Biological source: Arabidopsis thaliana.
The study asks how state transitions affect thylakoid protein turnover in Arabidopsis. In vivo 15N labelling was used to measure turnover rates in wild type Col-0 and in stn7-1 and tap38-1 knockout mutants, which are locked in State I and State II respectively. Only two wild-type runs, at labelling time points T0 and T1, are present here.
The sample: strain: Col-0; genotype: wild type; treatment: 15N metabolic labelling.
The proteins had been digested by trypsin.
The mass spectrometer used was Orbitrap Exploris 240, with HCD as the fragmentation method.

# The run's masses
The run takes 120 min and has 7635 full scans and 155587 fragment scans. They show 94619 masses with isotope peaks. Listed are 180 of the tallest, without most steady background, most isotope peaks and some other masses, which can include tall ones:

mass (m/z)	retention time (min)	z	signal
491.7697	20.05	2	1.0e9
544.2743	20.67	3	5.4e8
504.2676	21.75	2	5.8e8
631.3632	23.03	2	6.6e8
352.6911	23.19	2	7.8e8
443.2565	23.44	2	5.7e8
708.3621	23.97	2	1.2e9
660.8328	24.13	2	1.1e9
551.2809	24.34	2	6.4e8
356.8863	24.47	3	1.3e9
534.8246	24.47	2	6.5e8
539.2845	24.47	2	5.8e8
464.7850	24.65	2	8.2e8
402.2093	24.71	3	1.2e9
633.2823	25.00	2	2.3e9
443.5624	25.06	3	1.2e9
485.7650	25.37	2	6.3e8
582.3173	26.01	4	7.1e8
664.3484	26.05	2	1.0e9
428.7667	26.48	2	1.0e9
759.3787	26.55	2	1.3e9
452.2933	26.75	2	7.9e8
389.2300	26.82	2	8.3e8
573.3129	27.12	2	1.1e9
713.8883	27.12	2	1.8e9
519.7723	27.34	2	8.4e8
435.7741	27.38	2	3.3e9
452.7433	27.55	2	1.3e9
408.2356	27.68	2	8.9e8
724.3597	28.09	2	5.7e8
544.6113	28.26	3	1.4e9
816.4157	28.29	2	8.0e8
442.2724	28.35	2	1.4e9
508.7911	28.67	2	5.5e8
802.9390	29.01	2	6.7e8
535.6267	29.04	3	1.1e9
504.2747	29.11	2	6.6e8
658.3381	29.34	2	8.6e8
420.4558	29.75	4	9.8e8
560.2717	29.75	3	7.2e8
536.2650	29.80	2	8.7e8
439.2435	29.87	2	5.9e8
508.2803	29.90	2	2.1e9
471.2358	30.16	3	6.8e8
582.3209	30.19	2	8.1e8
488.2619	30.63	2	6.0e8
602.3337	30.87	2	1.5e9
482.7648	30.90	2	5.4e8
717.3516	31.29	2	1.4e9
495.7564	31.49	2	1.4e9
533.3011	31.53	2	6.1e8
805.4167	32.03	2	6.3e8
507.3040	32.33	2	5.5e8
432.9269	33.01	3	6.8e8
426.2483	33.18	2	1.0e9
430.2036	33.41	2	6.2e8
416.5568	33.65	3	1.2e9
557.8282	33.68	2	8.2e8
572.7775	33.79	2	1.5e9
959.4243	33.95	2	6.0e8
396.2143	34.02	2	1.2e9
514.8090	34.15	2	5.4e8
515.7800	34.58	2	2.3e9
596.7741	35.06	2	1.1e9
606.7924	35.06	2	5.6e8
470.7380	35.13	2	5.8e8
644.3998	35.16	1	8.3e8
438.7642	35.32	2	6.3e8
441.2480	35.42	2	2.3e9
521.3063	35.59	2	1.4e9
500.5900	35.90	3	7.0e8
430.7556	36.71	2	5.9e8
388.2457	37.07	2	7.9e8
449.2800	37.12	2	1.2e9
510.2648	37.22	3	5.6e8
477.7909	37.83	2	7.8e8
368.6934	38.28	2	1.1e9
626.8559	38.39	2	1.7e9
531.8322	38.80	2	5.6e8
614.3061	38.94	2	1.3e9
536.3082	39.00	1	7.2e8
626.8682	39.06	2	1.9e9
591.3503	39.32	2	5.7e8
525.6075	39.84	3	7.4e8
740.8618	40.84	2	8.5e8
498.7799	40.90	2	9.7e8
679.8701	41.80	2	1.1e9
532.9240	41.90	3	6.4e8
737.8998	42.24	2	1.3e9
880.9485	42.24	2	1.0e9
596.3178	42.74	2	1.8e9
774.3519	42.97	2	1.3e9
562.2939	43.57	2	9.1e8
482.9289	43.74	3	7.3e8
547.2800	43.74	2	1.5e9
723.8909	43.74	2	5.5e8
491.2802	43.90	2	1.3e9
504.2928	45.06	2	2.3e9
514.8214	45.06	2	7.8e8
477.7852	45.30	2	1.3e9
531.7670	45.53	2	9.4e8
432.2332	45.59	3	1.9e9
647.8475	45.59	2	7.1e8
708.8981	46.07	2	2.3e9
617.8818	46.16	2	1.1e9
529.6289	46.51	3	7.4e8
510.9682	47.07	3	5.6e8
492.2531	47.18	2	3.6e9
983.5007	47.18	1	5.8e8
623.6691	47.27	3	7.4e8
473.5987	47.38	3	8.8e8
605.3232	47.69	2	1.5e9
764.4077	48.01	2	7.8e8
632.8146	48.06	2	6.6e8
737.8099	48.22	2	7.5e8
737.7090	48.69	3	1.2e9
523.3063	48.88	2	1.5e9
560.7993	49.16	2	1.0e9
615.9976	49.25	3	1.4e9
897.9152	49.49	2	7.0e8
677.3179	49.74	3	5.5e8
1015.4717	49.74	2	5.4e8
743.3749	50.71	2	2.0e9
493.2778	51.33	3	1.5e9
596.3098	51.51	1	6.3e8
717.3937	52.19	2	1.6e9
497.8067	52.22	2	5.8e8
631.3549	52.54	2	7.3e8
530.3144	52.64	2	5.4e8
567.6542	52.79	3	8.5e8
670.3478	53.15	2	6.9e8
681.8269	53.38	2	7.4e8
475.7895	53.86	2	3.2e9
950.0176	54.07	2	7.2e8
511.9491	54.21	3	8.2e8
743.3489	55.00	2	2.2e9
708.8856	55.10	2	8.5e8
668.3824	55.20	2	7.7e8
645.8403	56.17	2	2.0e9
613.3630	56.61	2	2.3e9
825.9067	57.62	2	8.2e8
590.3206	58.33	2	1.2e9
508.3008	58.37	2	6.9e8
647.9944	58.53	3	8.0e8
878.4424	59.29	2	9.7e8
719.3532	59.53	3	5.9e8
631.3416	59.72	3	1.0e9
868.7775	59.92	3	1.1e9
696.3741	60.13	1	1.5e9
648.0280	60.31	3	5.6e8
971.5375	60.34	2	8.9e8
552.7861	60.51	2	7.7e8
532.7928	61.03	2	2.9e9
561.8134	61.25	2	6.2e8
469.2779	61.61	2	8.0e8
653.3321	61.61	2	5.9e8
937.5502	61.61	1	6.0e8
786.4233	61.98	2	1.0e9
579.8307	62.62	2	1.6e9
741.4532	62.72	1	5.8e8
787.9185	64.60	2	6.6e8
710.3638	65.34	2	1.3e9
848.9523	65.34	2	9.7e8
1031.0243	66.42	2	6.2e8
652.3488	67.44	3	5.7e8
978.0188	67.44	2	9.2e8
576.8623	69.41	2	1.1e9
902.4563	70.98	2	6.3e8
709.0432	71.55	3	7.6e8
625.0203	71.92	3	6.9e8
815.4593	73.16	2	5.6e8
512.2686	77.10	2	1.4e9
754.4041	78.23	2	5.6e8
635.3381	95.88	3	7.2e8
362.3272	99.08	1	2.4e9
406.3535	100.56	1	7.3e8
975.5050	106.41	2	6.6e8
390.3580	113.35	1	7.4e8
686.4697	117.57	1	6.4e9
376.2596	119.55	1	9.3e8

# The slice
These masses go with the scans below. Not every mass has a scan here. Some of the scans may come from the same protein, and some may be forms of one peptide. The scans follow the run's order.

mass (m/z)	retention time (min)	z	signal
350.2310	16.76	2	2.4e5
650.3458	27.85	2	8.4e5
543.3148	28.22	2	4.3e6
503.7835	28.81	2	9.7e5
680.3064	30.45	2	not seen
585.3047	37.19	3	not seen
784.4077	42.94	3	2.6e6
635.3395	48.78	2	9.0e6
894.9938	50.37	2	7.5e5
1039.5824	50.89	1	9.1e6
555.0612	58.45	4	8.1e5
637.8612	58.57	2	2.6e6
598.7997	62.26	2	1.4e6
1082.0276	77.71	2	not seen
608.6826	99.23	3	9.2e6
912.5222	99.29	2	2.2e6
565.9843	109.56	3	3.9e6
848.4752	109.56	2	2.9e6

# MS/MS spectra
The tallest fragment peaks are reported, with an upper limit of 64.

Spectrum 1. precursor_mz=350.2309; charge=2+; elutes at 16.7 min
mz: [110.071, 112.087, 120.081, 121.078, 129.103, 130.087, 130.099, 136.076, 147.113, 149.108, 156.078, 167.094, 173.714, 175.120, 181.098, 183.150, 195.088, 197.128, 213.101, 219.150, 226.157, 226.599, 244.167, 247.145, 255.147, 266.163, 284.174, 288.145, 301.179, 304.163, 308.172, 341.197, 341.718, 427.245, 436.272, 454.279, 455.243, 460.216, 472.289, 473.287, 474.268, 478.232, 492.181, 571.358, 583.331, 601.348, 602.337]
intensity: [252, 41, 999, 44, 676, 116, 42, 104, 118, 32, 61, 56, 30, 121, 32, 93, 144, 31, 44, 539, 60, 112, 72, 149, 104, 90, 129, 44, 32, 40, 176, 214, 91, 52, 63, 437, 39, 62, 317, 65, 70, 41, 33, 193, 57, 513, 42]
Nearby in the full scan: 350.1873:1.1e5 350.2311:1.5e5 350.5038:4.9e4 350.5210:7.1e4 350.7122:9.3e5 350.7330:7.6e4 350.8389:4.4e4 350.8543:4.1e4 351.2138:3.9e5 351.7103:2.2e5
Labelled peaks: y1-H2O = 129.103; y1-NH3 = 130.087; y1 = 147.113; b2 = 226.157; precursor-NH3²⁺ = 341.718; y6 = 571.358
Candidate: KPAKGAK, probability 90%
From: High mobility group B protein 3 (HMGB3, P93047)

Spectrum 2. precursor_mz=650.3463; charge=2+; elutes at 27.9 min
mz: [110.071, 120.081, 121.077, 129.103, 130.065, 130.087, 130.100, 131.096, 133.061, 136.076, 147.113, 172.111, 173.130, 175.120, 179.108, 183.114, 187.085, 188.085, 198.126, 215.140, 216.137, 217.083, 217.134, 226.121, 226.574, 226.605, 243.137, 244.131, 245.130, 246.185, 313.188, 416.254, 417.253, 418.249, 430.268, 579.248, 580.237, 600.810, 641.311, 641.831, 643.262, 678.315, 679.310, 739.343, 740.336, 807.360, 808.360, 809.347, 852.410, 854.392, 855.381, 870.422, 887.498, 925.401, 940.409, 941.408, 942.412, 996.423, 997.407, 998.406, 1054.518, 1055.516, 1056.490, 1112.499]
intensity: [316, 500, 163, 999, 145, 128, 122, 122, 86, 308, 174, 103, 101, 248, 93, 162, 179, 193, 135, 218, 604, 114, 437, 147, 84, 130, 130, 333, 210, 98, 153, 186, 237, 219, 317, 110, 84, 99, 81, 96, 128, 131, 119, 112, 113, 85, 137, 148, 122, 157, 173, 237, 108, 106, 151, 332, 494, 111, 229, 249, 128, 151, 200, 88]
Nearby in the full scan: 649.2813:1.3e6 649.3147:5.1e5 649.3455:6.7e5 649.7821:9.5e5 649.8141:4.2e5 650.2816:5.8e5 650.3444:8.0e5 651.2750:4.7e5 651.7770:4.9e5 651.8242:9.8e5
Labelled peaks: a2 = 183.114; y2 = 246.185; y4 = 430.268; precursor-NH3²⁺ = 641.831; b6 = 643.262; b8-H2O = 852.410; b8 = 870.422; b10 = 1054.518; b10 iso1 = 1055.516
Candidate: [-17.0265]-QVDTDTKVPSKV, probability 90%
From: Cytochrome oxidase assembly protein (At2g43780, A0A1P8AZ61)

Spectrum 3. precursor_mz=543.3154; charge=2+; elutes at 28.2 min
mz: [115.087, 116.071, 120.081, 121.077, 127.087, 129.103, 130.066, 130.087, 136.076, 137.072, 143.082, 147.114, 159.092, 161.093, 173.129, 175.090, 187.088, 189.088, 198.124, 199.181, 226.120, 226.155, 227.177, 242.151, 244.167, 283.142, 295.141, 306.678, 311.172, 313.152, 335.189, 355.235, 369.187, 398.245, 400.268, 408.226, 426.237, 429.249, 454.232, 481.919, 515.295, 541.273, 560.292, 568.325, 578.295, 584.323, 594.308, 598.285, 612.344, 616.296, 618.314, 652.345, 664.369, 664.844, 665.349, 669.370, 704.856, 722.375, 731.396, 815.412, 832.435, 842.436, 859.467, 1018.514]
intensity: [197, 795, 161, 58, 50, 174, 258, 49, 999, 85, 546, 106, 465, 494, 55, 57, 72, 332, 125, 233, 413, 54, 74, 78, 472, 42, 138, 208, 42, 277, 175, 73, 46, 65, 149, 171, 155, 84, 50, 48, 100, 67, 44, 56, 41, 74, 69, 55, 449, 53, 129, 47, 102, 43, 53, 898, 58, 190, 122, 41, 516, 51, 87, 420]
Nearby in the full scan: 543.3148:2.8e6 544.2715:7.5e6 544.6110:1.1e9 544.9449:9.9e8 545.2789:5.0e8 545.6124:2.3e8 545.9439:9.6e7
Labelled peaks: y1-H2O = 129.103; y1-NH3 = 130.087; y1 = 147.114; a2 = 199.181; y2-H2O = 226.155; b2 = 227.177; y2 = 244.167; b3 = 355.235; y6 = 618.314; y7 = 731.396; y8-NH3 = 842.436
Candidate: ILQISTADPK, probability 90%
From: ABC transporter D family member 2, chloroplastic (ABCC2, Q6NLC1)

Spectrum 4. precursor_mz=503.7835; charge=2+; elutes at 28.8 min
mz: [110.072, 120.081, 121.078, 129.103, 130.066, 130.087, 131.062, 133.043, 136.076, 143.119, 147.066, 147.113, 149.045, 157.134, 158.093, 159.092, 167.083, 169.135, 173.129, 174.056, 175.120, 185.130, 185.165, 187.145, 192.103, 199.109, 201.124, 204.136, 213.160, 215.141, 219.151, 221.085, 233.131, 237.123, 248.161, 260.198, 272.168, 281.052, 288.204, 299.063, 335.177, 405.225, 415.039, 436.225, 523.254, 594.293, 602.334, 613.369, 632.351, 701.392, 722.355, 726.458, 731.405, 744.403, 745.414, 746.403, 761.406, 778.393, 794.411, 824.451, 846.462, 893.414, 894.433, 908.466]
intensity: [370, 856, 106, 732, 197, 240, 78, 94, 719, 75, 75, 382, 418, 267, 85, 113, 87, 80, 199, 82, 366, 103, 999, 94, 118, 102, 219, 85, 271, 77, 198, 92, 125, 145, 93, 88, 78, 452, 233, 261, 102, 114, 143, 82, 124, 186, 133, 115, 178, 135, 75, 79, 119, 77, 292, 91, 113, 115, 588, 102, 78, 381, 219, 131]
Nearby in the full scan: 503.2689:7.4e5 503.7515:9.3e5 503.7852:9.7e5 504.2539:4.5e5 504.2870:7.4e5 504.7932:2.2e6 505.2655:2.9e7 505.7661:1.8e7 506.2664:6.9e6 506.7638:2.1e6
Labelled peaks: y1-H2O = 129.103; y1-NH3 = 130.087; y1 = 147.113; a2 = 185.165; y2 = 204.136; b2 = 213.160; y3 = 335.177; y4 = 436.225; y5 = 523.254; y6 = 594.293; y8 = 794.411
Candidate: IVSIASTMGK, probability 99%
From: T1N6.22 protein (T1N6.22, Q9LQ75)

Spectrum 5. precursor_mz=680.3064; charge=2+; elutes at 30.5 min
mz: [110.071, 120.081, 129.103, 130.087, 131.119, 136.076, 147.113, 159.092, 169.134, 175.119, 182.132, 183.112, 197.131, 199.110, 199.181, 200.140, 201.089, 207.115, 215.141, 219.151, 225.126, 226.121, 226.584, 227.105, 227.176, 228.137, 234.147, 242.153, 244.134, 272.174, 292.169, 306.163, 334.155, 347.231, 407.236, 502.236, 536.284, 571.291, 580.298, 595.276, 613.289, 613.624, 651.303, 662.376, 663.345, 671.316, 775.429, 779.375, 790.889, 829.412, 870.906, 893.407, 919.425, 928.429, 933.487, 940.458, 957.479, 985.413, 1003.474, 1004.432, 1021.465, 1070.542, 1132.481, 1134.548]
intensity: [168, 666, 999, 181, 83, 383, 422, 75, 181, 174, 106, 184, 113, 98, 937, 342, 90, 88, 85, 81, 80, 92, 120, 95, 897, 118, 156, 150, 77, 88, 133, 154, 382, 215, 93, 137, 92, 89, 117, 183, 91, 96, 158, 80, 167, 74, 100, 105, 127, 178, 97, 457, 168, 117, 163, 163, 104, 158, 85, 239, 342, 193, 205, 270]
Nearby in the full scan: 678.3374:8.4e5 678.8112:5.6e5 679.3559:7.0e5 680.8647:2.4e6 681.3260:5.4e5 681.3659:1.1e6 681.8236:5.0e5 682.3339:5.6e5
Labelled peaks: immonium F = 120.081; y1-H2O = 129.103; y1-NH3 = 130.087; y1 = 147.113; a2 = 200.140; b2 = 228.137; y2-NH3 = 244.134; b5-NH3 = 502.236; y9 = 985.413; y10 = 1132.481
Candidate: QVFGSFDC[+57.0215]ASNK, probability 50%
From: FAD/NAD(P)-binding oxidoreductase family protein (C24_LOCUS4625, A0A5S9WQ23), if the peptide is right

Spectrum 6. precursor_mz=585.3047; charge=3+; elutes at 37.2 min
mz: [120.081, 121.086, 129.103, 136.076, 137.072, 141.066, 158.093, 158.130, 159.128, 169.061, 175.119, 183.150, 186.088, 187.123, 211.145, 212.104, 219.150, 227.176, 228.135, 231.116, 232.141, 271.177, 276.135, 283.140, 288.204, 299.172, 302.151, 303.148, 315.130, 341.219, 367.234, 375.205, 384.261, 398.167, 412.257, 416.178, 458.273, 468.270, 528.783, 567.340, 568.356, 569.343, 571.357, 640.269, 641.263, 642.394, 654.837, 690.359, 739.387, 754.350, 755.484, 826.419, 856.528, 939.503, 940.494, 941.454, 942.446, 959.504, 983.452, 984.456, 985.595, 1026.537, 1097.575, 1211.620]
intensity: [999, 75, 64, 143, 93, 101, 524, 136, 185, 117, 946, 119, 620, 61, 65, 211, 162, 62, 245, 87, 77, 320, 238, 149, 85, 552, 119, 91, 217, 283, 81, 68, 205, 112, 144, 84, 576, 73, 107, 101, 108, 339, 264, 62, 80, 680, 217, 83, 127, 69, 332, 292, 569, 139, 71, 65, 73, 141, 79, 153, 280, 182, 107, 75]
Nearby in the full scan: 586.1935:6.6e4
Labelled peaks: immonium F = 120.081; immonium F iso1 = 121.086; y1-NH3 = 158.093; y1 = 175.119; y2 = 232.141; b3 = 276.135; int. APN = 283.140; b4 = 375.205; y4 = 468.270; y5 = 567.340; y13²⁺ = 654.837; y14²⁺ = 690.359; y7 = 739.387; y8 = 826.419; y9 = 939.503; y10 = 1026.537; y11 = 1097.575; y12 = 1211.620
Candidate: GAFVAPNASLSGDVHVGR, probability 99%
From: Gamma carbonic anhydrase 3, mitochondrial (GAMMACA3, Q94AU7)

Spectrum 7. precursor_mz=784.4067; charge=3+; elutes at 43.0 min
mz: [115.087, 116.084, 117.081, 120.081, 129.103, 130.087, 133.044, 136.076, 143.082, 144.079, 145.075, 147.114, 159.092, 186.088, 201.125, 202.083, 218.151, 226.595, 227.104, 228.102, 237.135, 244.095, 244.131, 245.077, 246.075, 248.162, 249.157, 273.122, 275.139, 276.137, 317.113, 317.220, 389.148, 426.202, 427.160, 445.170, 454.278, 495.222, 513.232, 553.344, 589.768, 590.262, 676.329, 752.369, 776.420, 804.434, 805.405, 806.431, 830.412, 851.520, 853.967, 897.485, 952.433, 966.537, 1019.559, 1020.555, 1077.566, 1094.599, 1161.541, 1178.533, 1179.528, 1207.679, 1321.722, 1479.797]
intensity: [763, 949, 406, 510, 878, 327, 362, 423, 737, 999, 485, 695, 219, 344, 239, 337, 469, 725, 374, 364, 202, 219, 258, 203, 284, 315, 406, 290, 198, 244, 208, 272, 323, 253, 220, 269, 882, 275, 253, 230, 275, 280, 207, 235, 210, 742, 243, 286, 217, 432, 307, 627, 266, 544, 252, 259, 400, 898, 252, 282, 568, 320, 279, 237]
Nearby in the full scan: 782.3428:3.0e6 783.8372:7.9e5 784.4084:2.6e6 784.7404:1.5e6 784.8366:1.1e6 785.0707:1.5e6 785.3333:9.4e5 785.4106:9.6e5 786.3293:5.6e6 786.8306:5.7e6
Labelled peaks: y1-H2O = 129.103; y1-NH3 = 130.087; y1 = 147.114; int. GAG = 186.088; y2-NH3 = 201.125; y2 = 218.151; b3 = 244.095; int. SVG = 244.131; int. ANS = 273.122; y3 = 317.220; b5-H2O = 427.160; b5 = 445.170; y4 = 454.278; y5 = 553.344; y16²⁺ = 804.434; y8 = 851.520; y17²⁺ = 853.967; y18²⁺ = 897.485; y9 = 966.537; y10-NH3 = 1077.566; y10 = 1094.599; y11 = 1207.679; y12 = 1321.722; y14 = 1479.797
Candidate: GDANSISVGAGTNIQDNALVHVAK, probability 99%
From: Gamma carbonic anhydrase 3, mitochondrial (GAMMACA3, Q94AU7)

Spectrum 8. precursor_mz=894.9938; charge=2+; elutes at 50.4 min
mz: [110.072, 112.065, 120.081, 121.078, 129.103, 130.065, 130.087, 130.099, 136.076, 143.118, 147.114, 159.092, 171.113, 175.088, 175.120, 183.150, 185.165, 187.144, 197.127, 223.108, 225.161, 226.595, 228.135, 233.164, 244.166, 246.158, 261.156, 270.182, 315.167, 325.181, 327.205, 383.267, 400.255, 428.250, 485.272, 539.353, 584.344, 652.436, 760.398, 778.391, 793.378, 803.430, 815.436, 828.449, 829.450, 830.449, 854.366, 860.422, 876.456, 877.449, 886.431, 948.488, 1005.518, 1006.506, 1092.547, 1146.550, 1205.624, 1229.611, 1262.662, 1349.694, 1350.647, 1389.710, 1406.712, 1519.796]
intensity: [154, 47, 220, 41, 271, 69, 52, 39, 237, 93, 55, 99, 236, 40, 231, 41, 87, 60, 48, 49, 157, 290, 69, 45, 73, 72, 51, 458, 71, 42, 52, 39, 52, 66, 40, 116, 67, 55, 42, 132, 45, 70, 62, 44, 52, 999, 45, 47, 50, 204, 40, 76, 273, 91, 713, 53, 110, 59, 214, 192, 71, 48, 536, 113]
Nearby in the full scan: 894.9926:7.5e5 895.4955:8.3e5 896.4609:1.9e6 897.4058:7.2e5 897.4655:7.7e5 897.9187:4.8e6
Labelled peaks: a2 = 143.118; b2 = 171.113; y1 = 175.120; int. GAV = 228.135; y2 = 246.158; b3 = 270.182; int. IGSG = 315.167; b4 = 383.267; b7 = 584.344; y16²⁺ = 760.398; y7 = 778.391; y8-NH3 = 860.422; y8 = 877.449; y9 = 948.488; y10 = 1005.518; y11 = 1092.547; y12 = 1205.624; y13 = 1262.662; y14 = 1349.694; y15 = 1406.712; y16 = 1519.796
Candidate: VAVIGSGISGAVC[+57.0215]ASTLAR, probability 99%
From: FAD/NAD(P)-binding oxidoreductase family protein (C24_LOCUS4625, A0A5S9WQ23)

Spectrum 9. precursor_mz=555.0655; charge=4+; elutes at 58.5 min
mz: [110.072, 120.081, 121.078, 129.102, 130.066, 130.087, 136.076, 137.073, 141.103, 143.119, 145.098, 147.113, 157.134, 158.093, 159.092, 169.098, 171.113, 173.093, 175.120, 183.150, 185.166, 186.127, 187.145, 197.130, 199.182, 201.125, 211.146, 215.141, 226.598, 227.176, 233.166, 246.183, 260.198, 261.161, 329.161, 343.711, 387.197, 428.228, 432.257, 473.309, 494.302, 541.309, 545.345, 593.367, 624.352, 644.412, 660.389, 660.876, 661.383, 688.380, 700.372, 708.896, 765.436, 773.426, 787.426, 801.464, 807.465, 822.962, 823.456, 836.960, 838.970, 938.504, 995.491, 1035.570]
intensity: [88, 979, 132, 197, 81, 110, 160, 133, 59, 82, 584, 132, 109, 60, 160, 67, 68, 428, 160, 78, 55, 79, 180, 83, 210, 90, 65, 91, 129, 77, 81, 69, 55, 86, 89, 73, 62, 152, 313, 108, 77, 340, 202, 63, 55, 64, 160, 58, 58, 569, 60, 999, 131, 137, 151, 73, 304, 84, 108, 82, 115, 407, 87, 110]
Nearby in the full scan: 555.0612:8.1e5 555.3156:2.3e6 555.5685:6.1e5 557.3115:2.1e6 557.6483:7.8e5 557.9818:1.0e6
Labelled peaks: immonium F = 120.081; immonium Y = 136.076; int. LG-CO = 143.119; y1-NH3 = 158.093; int. LG = 171.113; y1 = 175.120; int. LP-CO = 183.150; int. SL = 201.125; int. LP = 211.146; int. LF-CO = 233.166; int. LF = 261.161; b3 = 329.161; b4 = 428.228; y4 = 432.257; b5 = 541.309; y5 = 545.345; y6 = 644.412; a6 = 660.389; b6 = 688.380; y12-NH3²⁺ = 700.372; y12²⁺ = 708.896; y13²⁺ = 765.436; b13²⁺ = 787.426; b7 = 801.464; b14²⁺ = 836.960; y14²⁺ = 838.970; y8 = 938.504; y9 = 1035.570
Candidate: RGDVLFLPQRPYMVLGSLR, probability 99%
From: ABC transporter D family member 2, chloroplastic (ABCC2, Q6NLC1)

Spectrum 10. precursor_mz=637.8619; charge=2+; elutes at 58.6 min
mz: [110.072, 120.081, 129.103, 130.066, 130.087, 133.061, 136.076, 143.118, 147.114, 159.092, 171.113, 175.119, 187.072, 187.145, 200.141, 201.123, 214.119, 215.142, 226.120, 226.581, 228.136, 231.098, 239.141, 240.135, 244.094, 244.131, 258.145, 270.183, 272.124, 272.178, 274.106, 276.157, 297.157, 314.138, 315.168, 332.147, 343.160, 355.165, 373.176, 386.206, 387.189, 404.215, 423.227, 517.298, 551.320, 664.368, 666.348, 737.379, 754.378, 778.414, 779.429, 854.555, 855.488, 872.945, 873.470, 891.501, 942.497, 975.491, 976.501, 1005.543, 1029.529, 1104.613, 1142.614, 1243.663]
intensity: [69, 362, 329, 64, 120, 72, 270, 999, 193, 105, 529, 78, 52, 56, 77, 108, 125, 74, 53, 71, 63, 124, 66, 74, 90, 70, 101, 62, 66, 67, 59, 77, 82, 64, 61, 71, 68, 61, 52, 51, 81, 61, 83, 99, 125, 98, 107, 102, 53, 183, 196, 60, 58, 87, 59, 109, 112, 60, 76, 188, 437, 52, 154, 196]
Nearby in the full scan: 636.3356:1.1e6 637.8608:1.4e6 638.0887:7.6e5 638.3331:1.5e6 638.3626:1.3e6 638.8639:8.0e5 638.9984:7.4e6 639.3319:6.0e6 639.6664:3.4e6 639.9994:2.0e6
Labelled peaks: immonium F = 120.081; y1-H2O = 129.103; y1-NH3 = 130.087; a2 = 143.118; y1 = 147.114; b2 = 171.113; int. NL-CO = 200.141; int. VN = 214.119; int. NL = 228.136; y2-H2O = 258.145; b3 = 270.183; y2 = 276.157; y3-H2O = 386.206; y3-NH3 = 387.189; y3 = 404.215; y4 = 517.298; y5 = 664.368; y6 = 778.414; y7 = 891.501; y8 = 1005.543; y9 = 1104.613
Candidate: GLVNLNFLQEK, probability 99%
From: ABC transporter D family member 2, chloroplastic (ABCC2, Q6NLC1)

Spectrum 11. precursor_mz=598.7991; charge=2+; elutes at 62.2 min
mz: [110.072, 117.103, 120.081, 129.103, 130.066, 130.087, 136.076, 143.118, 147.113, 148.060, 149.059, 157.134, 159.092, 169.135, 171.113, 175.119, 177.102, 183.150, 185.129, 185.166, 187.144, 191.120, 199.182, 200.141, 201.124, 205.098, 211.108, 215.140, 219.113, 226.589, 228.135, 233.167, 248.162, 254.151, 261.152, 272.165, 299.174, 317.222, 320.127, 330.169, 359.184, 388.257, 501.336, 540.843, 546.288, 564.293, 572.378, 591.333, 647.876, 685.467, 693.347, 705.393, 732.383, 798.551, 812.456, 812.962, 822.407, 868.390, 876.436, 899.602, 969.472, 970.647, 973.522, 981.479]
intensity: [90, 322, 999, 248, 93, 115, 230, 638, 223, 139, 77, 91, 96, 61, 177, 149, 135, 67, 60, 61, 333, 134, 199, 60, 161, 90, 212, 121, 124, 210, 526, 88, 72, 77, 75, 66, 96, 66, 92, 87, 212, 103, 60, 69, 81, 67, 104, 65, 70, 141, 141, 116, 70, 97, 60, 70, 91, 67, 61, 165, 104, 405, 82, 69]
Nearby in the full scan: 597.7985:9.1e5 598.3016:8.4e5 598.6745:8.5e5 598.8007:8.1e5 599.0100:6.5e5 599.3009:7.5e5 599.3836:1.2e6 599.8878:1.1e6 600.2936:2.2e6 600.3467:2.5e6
Labelled peaks: immonium F = 120.081; y1 = 175.119; a3 = 200.141; b3 = 228.135; y4 = 546.288; y6 = 822.407; y7 = 969.472
Candidate: GGLFEFIEER, probability 99%
From: ATP-dependent 6-phosphofructokinase 4, chloroplastic (PFK4, Q9FKG3)
Probably co-isolated: VQATLLALAGLK (2+, m/z 599.38): y1 = 147.113; b3 = 299.174; y3 = 317.222; y4 = 388.257; y6 = 572.378; y7 = 685.467; y8 = 798.551

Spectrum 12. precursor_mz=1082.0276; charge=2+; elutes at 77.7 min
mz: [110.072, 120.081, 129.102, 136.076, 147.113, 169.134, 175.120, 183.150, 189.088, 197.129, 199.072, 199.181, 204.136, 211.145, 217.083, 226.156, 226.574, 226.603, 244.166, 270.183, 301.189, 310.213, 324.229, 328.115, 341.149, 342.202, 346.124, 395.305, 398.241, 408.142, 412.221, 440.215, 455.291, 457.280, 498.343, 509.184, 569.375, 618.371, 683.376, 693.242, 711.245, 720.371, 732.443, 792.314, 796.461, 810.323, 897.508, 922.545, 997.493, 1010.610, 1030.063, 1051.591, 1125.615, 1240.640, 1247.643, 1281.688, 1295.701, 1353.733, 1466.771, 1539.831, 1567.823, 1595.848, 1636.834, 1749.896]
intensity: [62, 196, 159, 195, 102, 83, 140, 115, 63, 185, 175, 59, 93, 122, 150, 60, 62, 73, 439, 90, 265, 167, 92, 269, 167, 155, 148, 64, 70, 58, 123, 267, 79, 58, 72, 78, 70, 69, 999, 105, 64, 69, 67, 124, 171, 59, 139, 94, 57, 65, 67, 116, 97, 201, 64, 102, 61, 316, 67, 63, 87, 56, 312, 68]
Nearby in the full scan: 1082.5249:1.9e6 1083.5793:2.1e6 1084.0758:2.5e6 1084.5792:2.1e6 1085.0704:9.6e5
Labelled peaks: y1-H2O = 129.102; immonium Y = 136.076; y1 = 147.113; int. VP-CO = 169.134; int. LP-CO = 183.150; a2 = 189.088; int. VP = 197.129; b2-H2O = 199.072; int. LP = 211.145; b2 = 217.083; y2-H2O = 226.156; y2 = 244.166; b3-H2O = 328.115; int. PEN = 341.149; b3 = 346.124; int. EYD = 408.142; int. PENV = 440.215; y4 = 457.280; b4 = 509.184; y6 = 683.376; b6-H2O = 693.242; b6 = 711.245; b7-H2O = 792.314; y7 = 796.461; b7 = 810.323; y8 = 897.508; y10 = 1125.615; y11 = 1240.640; y12 = 1353.733; y14 = 1539.831; y15-H2O = 1636.834
Candidate: DTEYDSVLDDLTLPENVPK, probability 99%
From: Gamma carbonic anhydrase 3, mitochondrial (GAMMACA3, Q94AU7)

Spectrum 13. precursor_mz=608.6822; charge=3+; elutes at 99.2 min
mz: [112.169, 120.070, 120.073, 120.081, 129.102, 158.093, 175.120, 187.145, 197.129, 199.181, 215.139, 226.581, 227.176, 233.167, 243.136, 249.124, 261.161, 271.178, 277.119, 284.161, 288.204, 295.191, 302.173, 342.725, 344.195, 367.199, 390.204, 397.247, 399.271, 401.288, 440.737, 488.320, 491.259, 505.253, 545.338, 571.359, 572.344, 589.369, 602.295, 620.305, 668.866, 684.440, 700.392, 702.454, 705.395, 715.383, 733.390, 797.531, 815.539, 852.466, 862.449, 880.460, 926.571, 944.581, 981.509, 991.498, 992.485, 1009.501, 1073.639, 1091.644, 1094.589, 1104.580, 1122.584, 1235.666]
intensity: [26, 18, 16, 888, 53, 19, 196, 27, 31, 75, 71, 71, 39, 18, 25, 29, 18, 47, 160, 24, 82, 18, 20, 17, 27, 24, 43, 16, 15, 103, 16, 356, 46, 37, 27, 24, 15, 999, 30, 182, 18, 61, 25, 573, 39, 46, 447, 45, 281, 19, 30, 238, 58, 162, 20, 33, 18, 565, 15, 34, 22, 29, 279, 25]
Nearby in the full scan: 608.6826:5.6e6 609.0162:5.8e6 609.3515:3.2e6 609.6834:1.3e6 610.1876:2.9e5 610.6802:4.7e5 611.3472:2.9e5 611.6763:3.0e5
Labelled peaks: immonium F = 120.081; y1-NH3 = 158.093; y1 = 175.120; int. LT-CO = 187.145; int. LT-H2O = 197.129; int. LL-CO = 199.181; int. LT = 215.139; int. LL = 227.176; int. LF-CO = 233.167; int. EL = 243.136; int. FE-CO = 249.124; int. LF = 261.161; y2-NH3 = 271.178; int. FE = 277.119; int. LTS-H2O = 284.161; y2 = 288.204; y5²⁺ = 295.191; int. LTS = 302.173; y6-H2O²⁺ = 342.725; b4 = 344.195; b7²⁺ = 367.199; int. FEL = 390.204; y7-H2O²⁺ = 399.271; y3 = 401.288; b8²⁺ = 440.737; y4 = 488.320; b5 = 491.259; b9²⁺ = 505.253; y5-H2O = 571.359; y5-NH3 = 572.344; y5 = 589.369; b6-H2O = 602.295; b6 = 620.305; b12²⁺ = 668.866; y6-H2O = 684.440; y6 = 702.454; a7 = 705.395; b7-H2O = 715.383; b7 = 733.390; y7-H2O = 797.531; y7 = 815.539; a8 = 852.466; b8-H2O = 862.449; b8 = 880.460; y8-H2O = 926.571; y8 = 944.581; a9 = 981.509; b9-H2O = 991.498; b9-NH3 = 992.485; b9 = 1009.501; y9-H2O = 1073.639; y9 = 1091.644; a10 = 1094.589; b10-H2O = 1104.580; b10 = 1122.584; b11 = 1235.666
Candidate: KGSAFELFELLTSLIR, probability 99%
From: T12C22.21 protein (At1g44920, Q9LPD7)

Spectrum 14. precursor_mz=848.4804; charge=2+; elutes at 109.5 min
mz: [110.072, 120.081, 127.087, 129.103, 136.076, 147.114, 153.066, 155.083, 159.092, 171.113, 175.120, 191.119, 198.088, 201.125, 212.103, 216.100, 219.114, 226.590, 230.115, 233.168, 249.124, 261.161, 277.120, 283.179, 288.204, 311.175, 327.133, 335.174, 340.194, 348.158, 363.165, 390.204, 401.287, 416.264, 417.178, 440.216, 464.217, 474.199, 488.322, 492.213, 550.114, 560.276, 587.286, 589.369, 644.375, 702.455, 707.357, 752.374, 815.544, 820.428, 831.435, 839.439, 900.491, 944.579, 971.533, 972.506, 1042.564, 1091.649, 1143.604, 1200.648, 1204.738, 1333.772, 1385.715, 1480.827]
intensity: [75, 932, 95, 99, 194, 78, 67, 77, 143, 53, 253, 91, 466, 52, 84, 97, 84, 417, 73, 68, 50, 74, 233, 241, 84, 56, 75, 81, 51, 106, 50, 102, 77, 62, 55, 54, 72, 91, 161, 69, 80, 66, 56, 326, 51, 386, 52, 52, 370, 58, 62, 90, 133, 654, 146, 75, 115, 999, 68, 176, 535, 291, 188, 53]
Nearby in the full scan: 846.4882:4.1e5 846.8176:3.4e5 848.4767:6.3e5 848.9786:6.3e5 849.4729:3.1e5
Relative to scan 13, this peptide measures about 128.08 Da lighter. Recurring here: that scan's y2, y3, y4, y5, y6, y7, y8 and y9. Moved by the same mass: scan 13's b8 to 752.374 (b7 here).
Labelled peaks: immonium F = 120.081; y1 = 175.120; int. AF-CO = 191.119; b3-H2O = 198.088; int. SL = 201.125; b3 = 216.100; int. AF = 219.114; int. LF-CO = 233.168; int. FE-CO = 249.124; int. LF = 261.161; int. FE = 277.120; y2 = 288.204; a4 = 335.174; int. AFE = 348.158; b4 = 363.165; int. FEL = 390.204; y3 = 401.287; a5 = 464.217; b5-H2O = 474.199; y4 = 488.322; b5 = 492.213; b6-H2O = 587.286; y5 = 589.369; y6 = 702.455; b7 = 752.374; y7 = 815.544; y8 = 944.579; y9 = 1091.649; y10 = 1204.738; y11 = 1333.772; y12 = 1480.827
Candidate: GSAFELFELLTSLIR, probability 99%
From: T12C22.21 protein (At1g44920, Q9LPD7)

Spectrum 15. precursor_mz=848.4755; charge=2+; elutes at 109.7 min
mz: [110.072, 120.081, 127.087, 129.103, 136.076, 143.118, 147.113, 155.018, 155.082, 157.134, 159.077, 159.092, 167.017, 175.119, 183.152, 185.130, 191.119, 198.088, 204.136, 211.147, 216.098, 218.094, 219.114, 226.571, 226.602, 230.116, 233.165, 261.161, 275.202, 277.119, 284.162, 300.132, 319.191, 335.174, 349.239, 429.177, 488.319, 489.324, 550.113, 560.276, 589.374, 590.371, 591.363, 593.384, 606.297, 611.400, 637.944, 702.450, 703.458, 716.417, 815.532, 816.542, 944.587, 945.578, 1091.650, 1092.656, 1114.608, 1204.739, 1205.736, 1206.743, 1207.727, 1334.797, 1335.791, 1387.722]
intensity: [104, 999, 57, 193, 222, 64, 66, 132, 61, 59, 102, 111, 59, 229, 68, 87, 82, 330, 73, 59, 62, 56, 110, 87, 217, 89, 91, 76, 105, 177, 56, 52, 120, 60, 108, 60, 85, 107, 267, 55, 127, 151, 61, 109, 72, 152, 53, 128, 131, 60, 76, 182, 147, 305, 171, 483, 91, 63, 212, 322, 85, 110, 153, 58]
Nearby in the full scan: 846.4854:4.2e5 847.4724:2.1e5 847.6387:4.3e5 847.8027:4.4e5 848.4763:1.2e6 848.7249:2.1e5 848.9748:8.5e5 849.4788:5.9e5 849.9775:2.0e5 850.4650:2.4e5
Same precursor as scan 14 and at about the same time. Recurring here: that scan's y1, y4, y5, y6, y7, y8, y9 and y10.
Labelled peaks: immonium F = 120.081; y1 = 175.119; b3-H2O = 198.088; b3 = 216.098; y4 = 488.319; y5 = 589.374; y6 = 702.450; y7 = 815.532; y8 = 944.587; y9 = 1091.650; y10 = 1204.739
Candidate: GSAFELFELLTSLIR, probability 99%
From: T12C22.21 protein (At1g44920, Q9LPD7)

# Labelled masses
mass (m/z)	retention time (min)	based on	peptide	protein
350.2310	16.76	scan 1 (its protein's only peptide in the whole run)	KPAKGAK	HMGB3 (rests on one peptide)
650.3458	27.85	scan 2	[-17.0265]-QVDTDTKVPSKV	Cytochrome oxidase assembly protein (A0A1P8AZ61)
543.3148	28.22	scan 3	ILQISTADPK	ABCC2
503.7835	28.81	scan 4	IVSIASTMGK	T1N6.22
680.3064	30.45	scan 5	QVFGSFDC[+57.0215]ASNK (uncertain)	FAD/NAD(P)-binding oxidoreductase family protein (A0A5S9WQ23), if the peptide is right
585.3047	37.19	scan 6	GAFVAPNASLSGDVHVGR	GAMMACA3
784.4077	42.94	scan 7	GDANSISVGAGTNIQDNALVHVAK	GAMMACA3
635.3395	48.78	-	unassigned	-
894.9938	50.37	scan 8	VAVIGSGISGAVC[+57.0215]ASTLAR	FAD/NAD(P)-binding oxidoreductase family protein (A0A5S9WQ23)
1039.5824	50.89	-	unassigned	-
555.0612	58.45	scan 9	RGDVLFLPQRPYMVLGSLR	ABCC2
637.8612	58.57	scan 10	GLVNLNFLQEK	ABCC2
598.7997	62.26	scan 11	GGLFEFIEER	PFK4
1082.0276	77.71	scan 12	DTEYDSVLDDLTLPENVPK	GAMMACA3
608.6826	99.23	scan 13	KGSAFELFELLTSLIR	T12C22.21 protein (Q9LPD7)
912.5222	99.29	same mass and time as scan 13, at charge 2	KGSAFELFELLTSLIR	T12C22.21 protein (Q9LPD7)
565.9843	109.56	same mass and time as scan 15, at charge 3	GSAFELFELLTSLIR	T12C22.21 protein (Q9LPD7)
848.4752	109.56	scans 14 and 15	GSAFELFELLTSLIR	T12C22.21 protein (Q9LPD7)

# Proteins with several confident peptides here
- Scans 3, 9 and 10: 3 peptides of ABC transporter D family member 2, chloroplastic (ABCC2, Q6NLC1). These scans cover residues 250-260, 512-530 and 667-676 of its 706 residues.
- Scans 6, 7 and 12: 3 peptides of Gamma carbonic anhydrase 3, mitochondrial (GAMMACA3, Q94AU7). These scans cover residues 58-75, 87-110 and 238-256 of its 258 residues.
- Scans 13, 14 and 15: 2 peptides of T12C22.21 protein (At1g44920, Q9LPD7). These scans cover residues 241-256 of its 258 residues.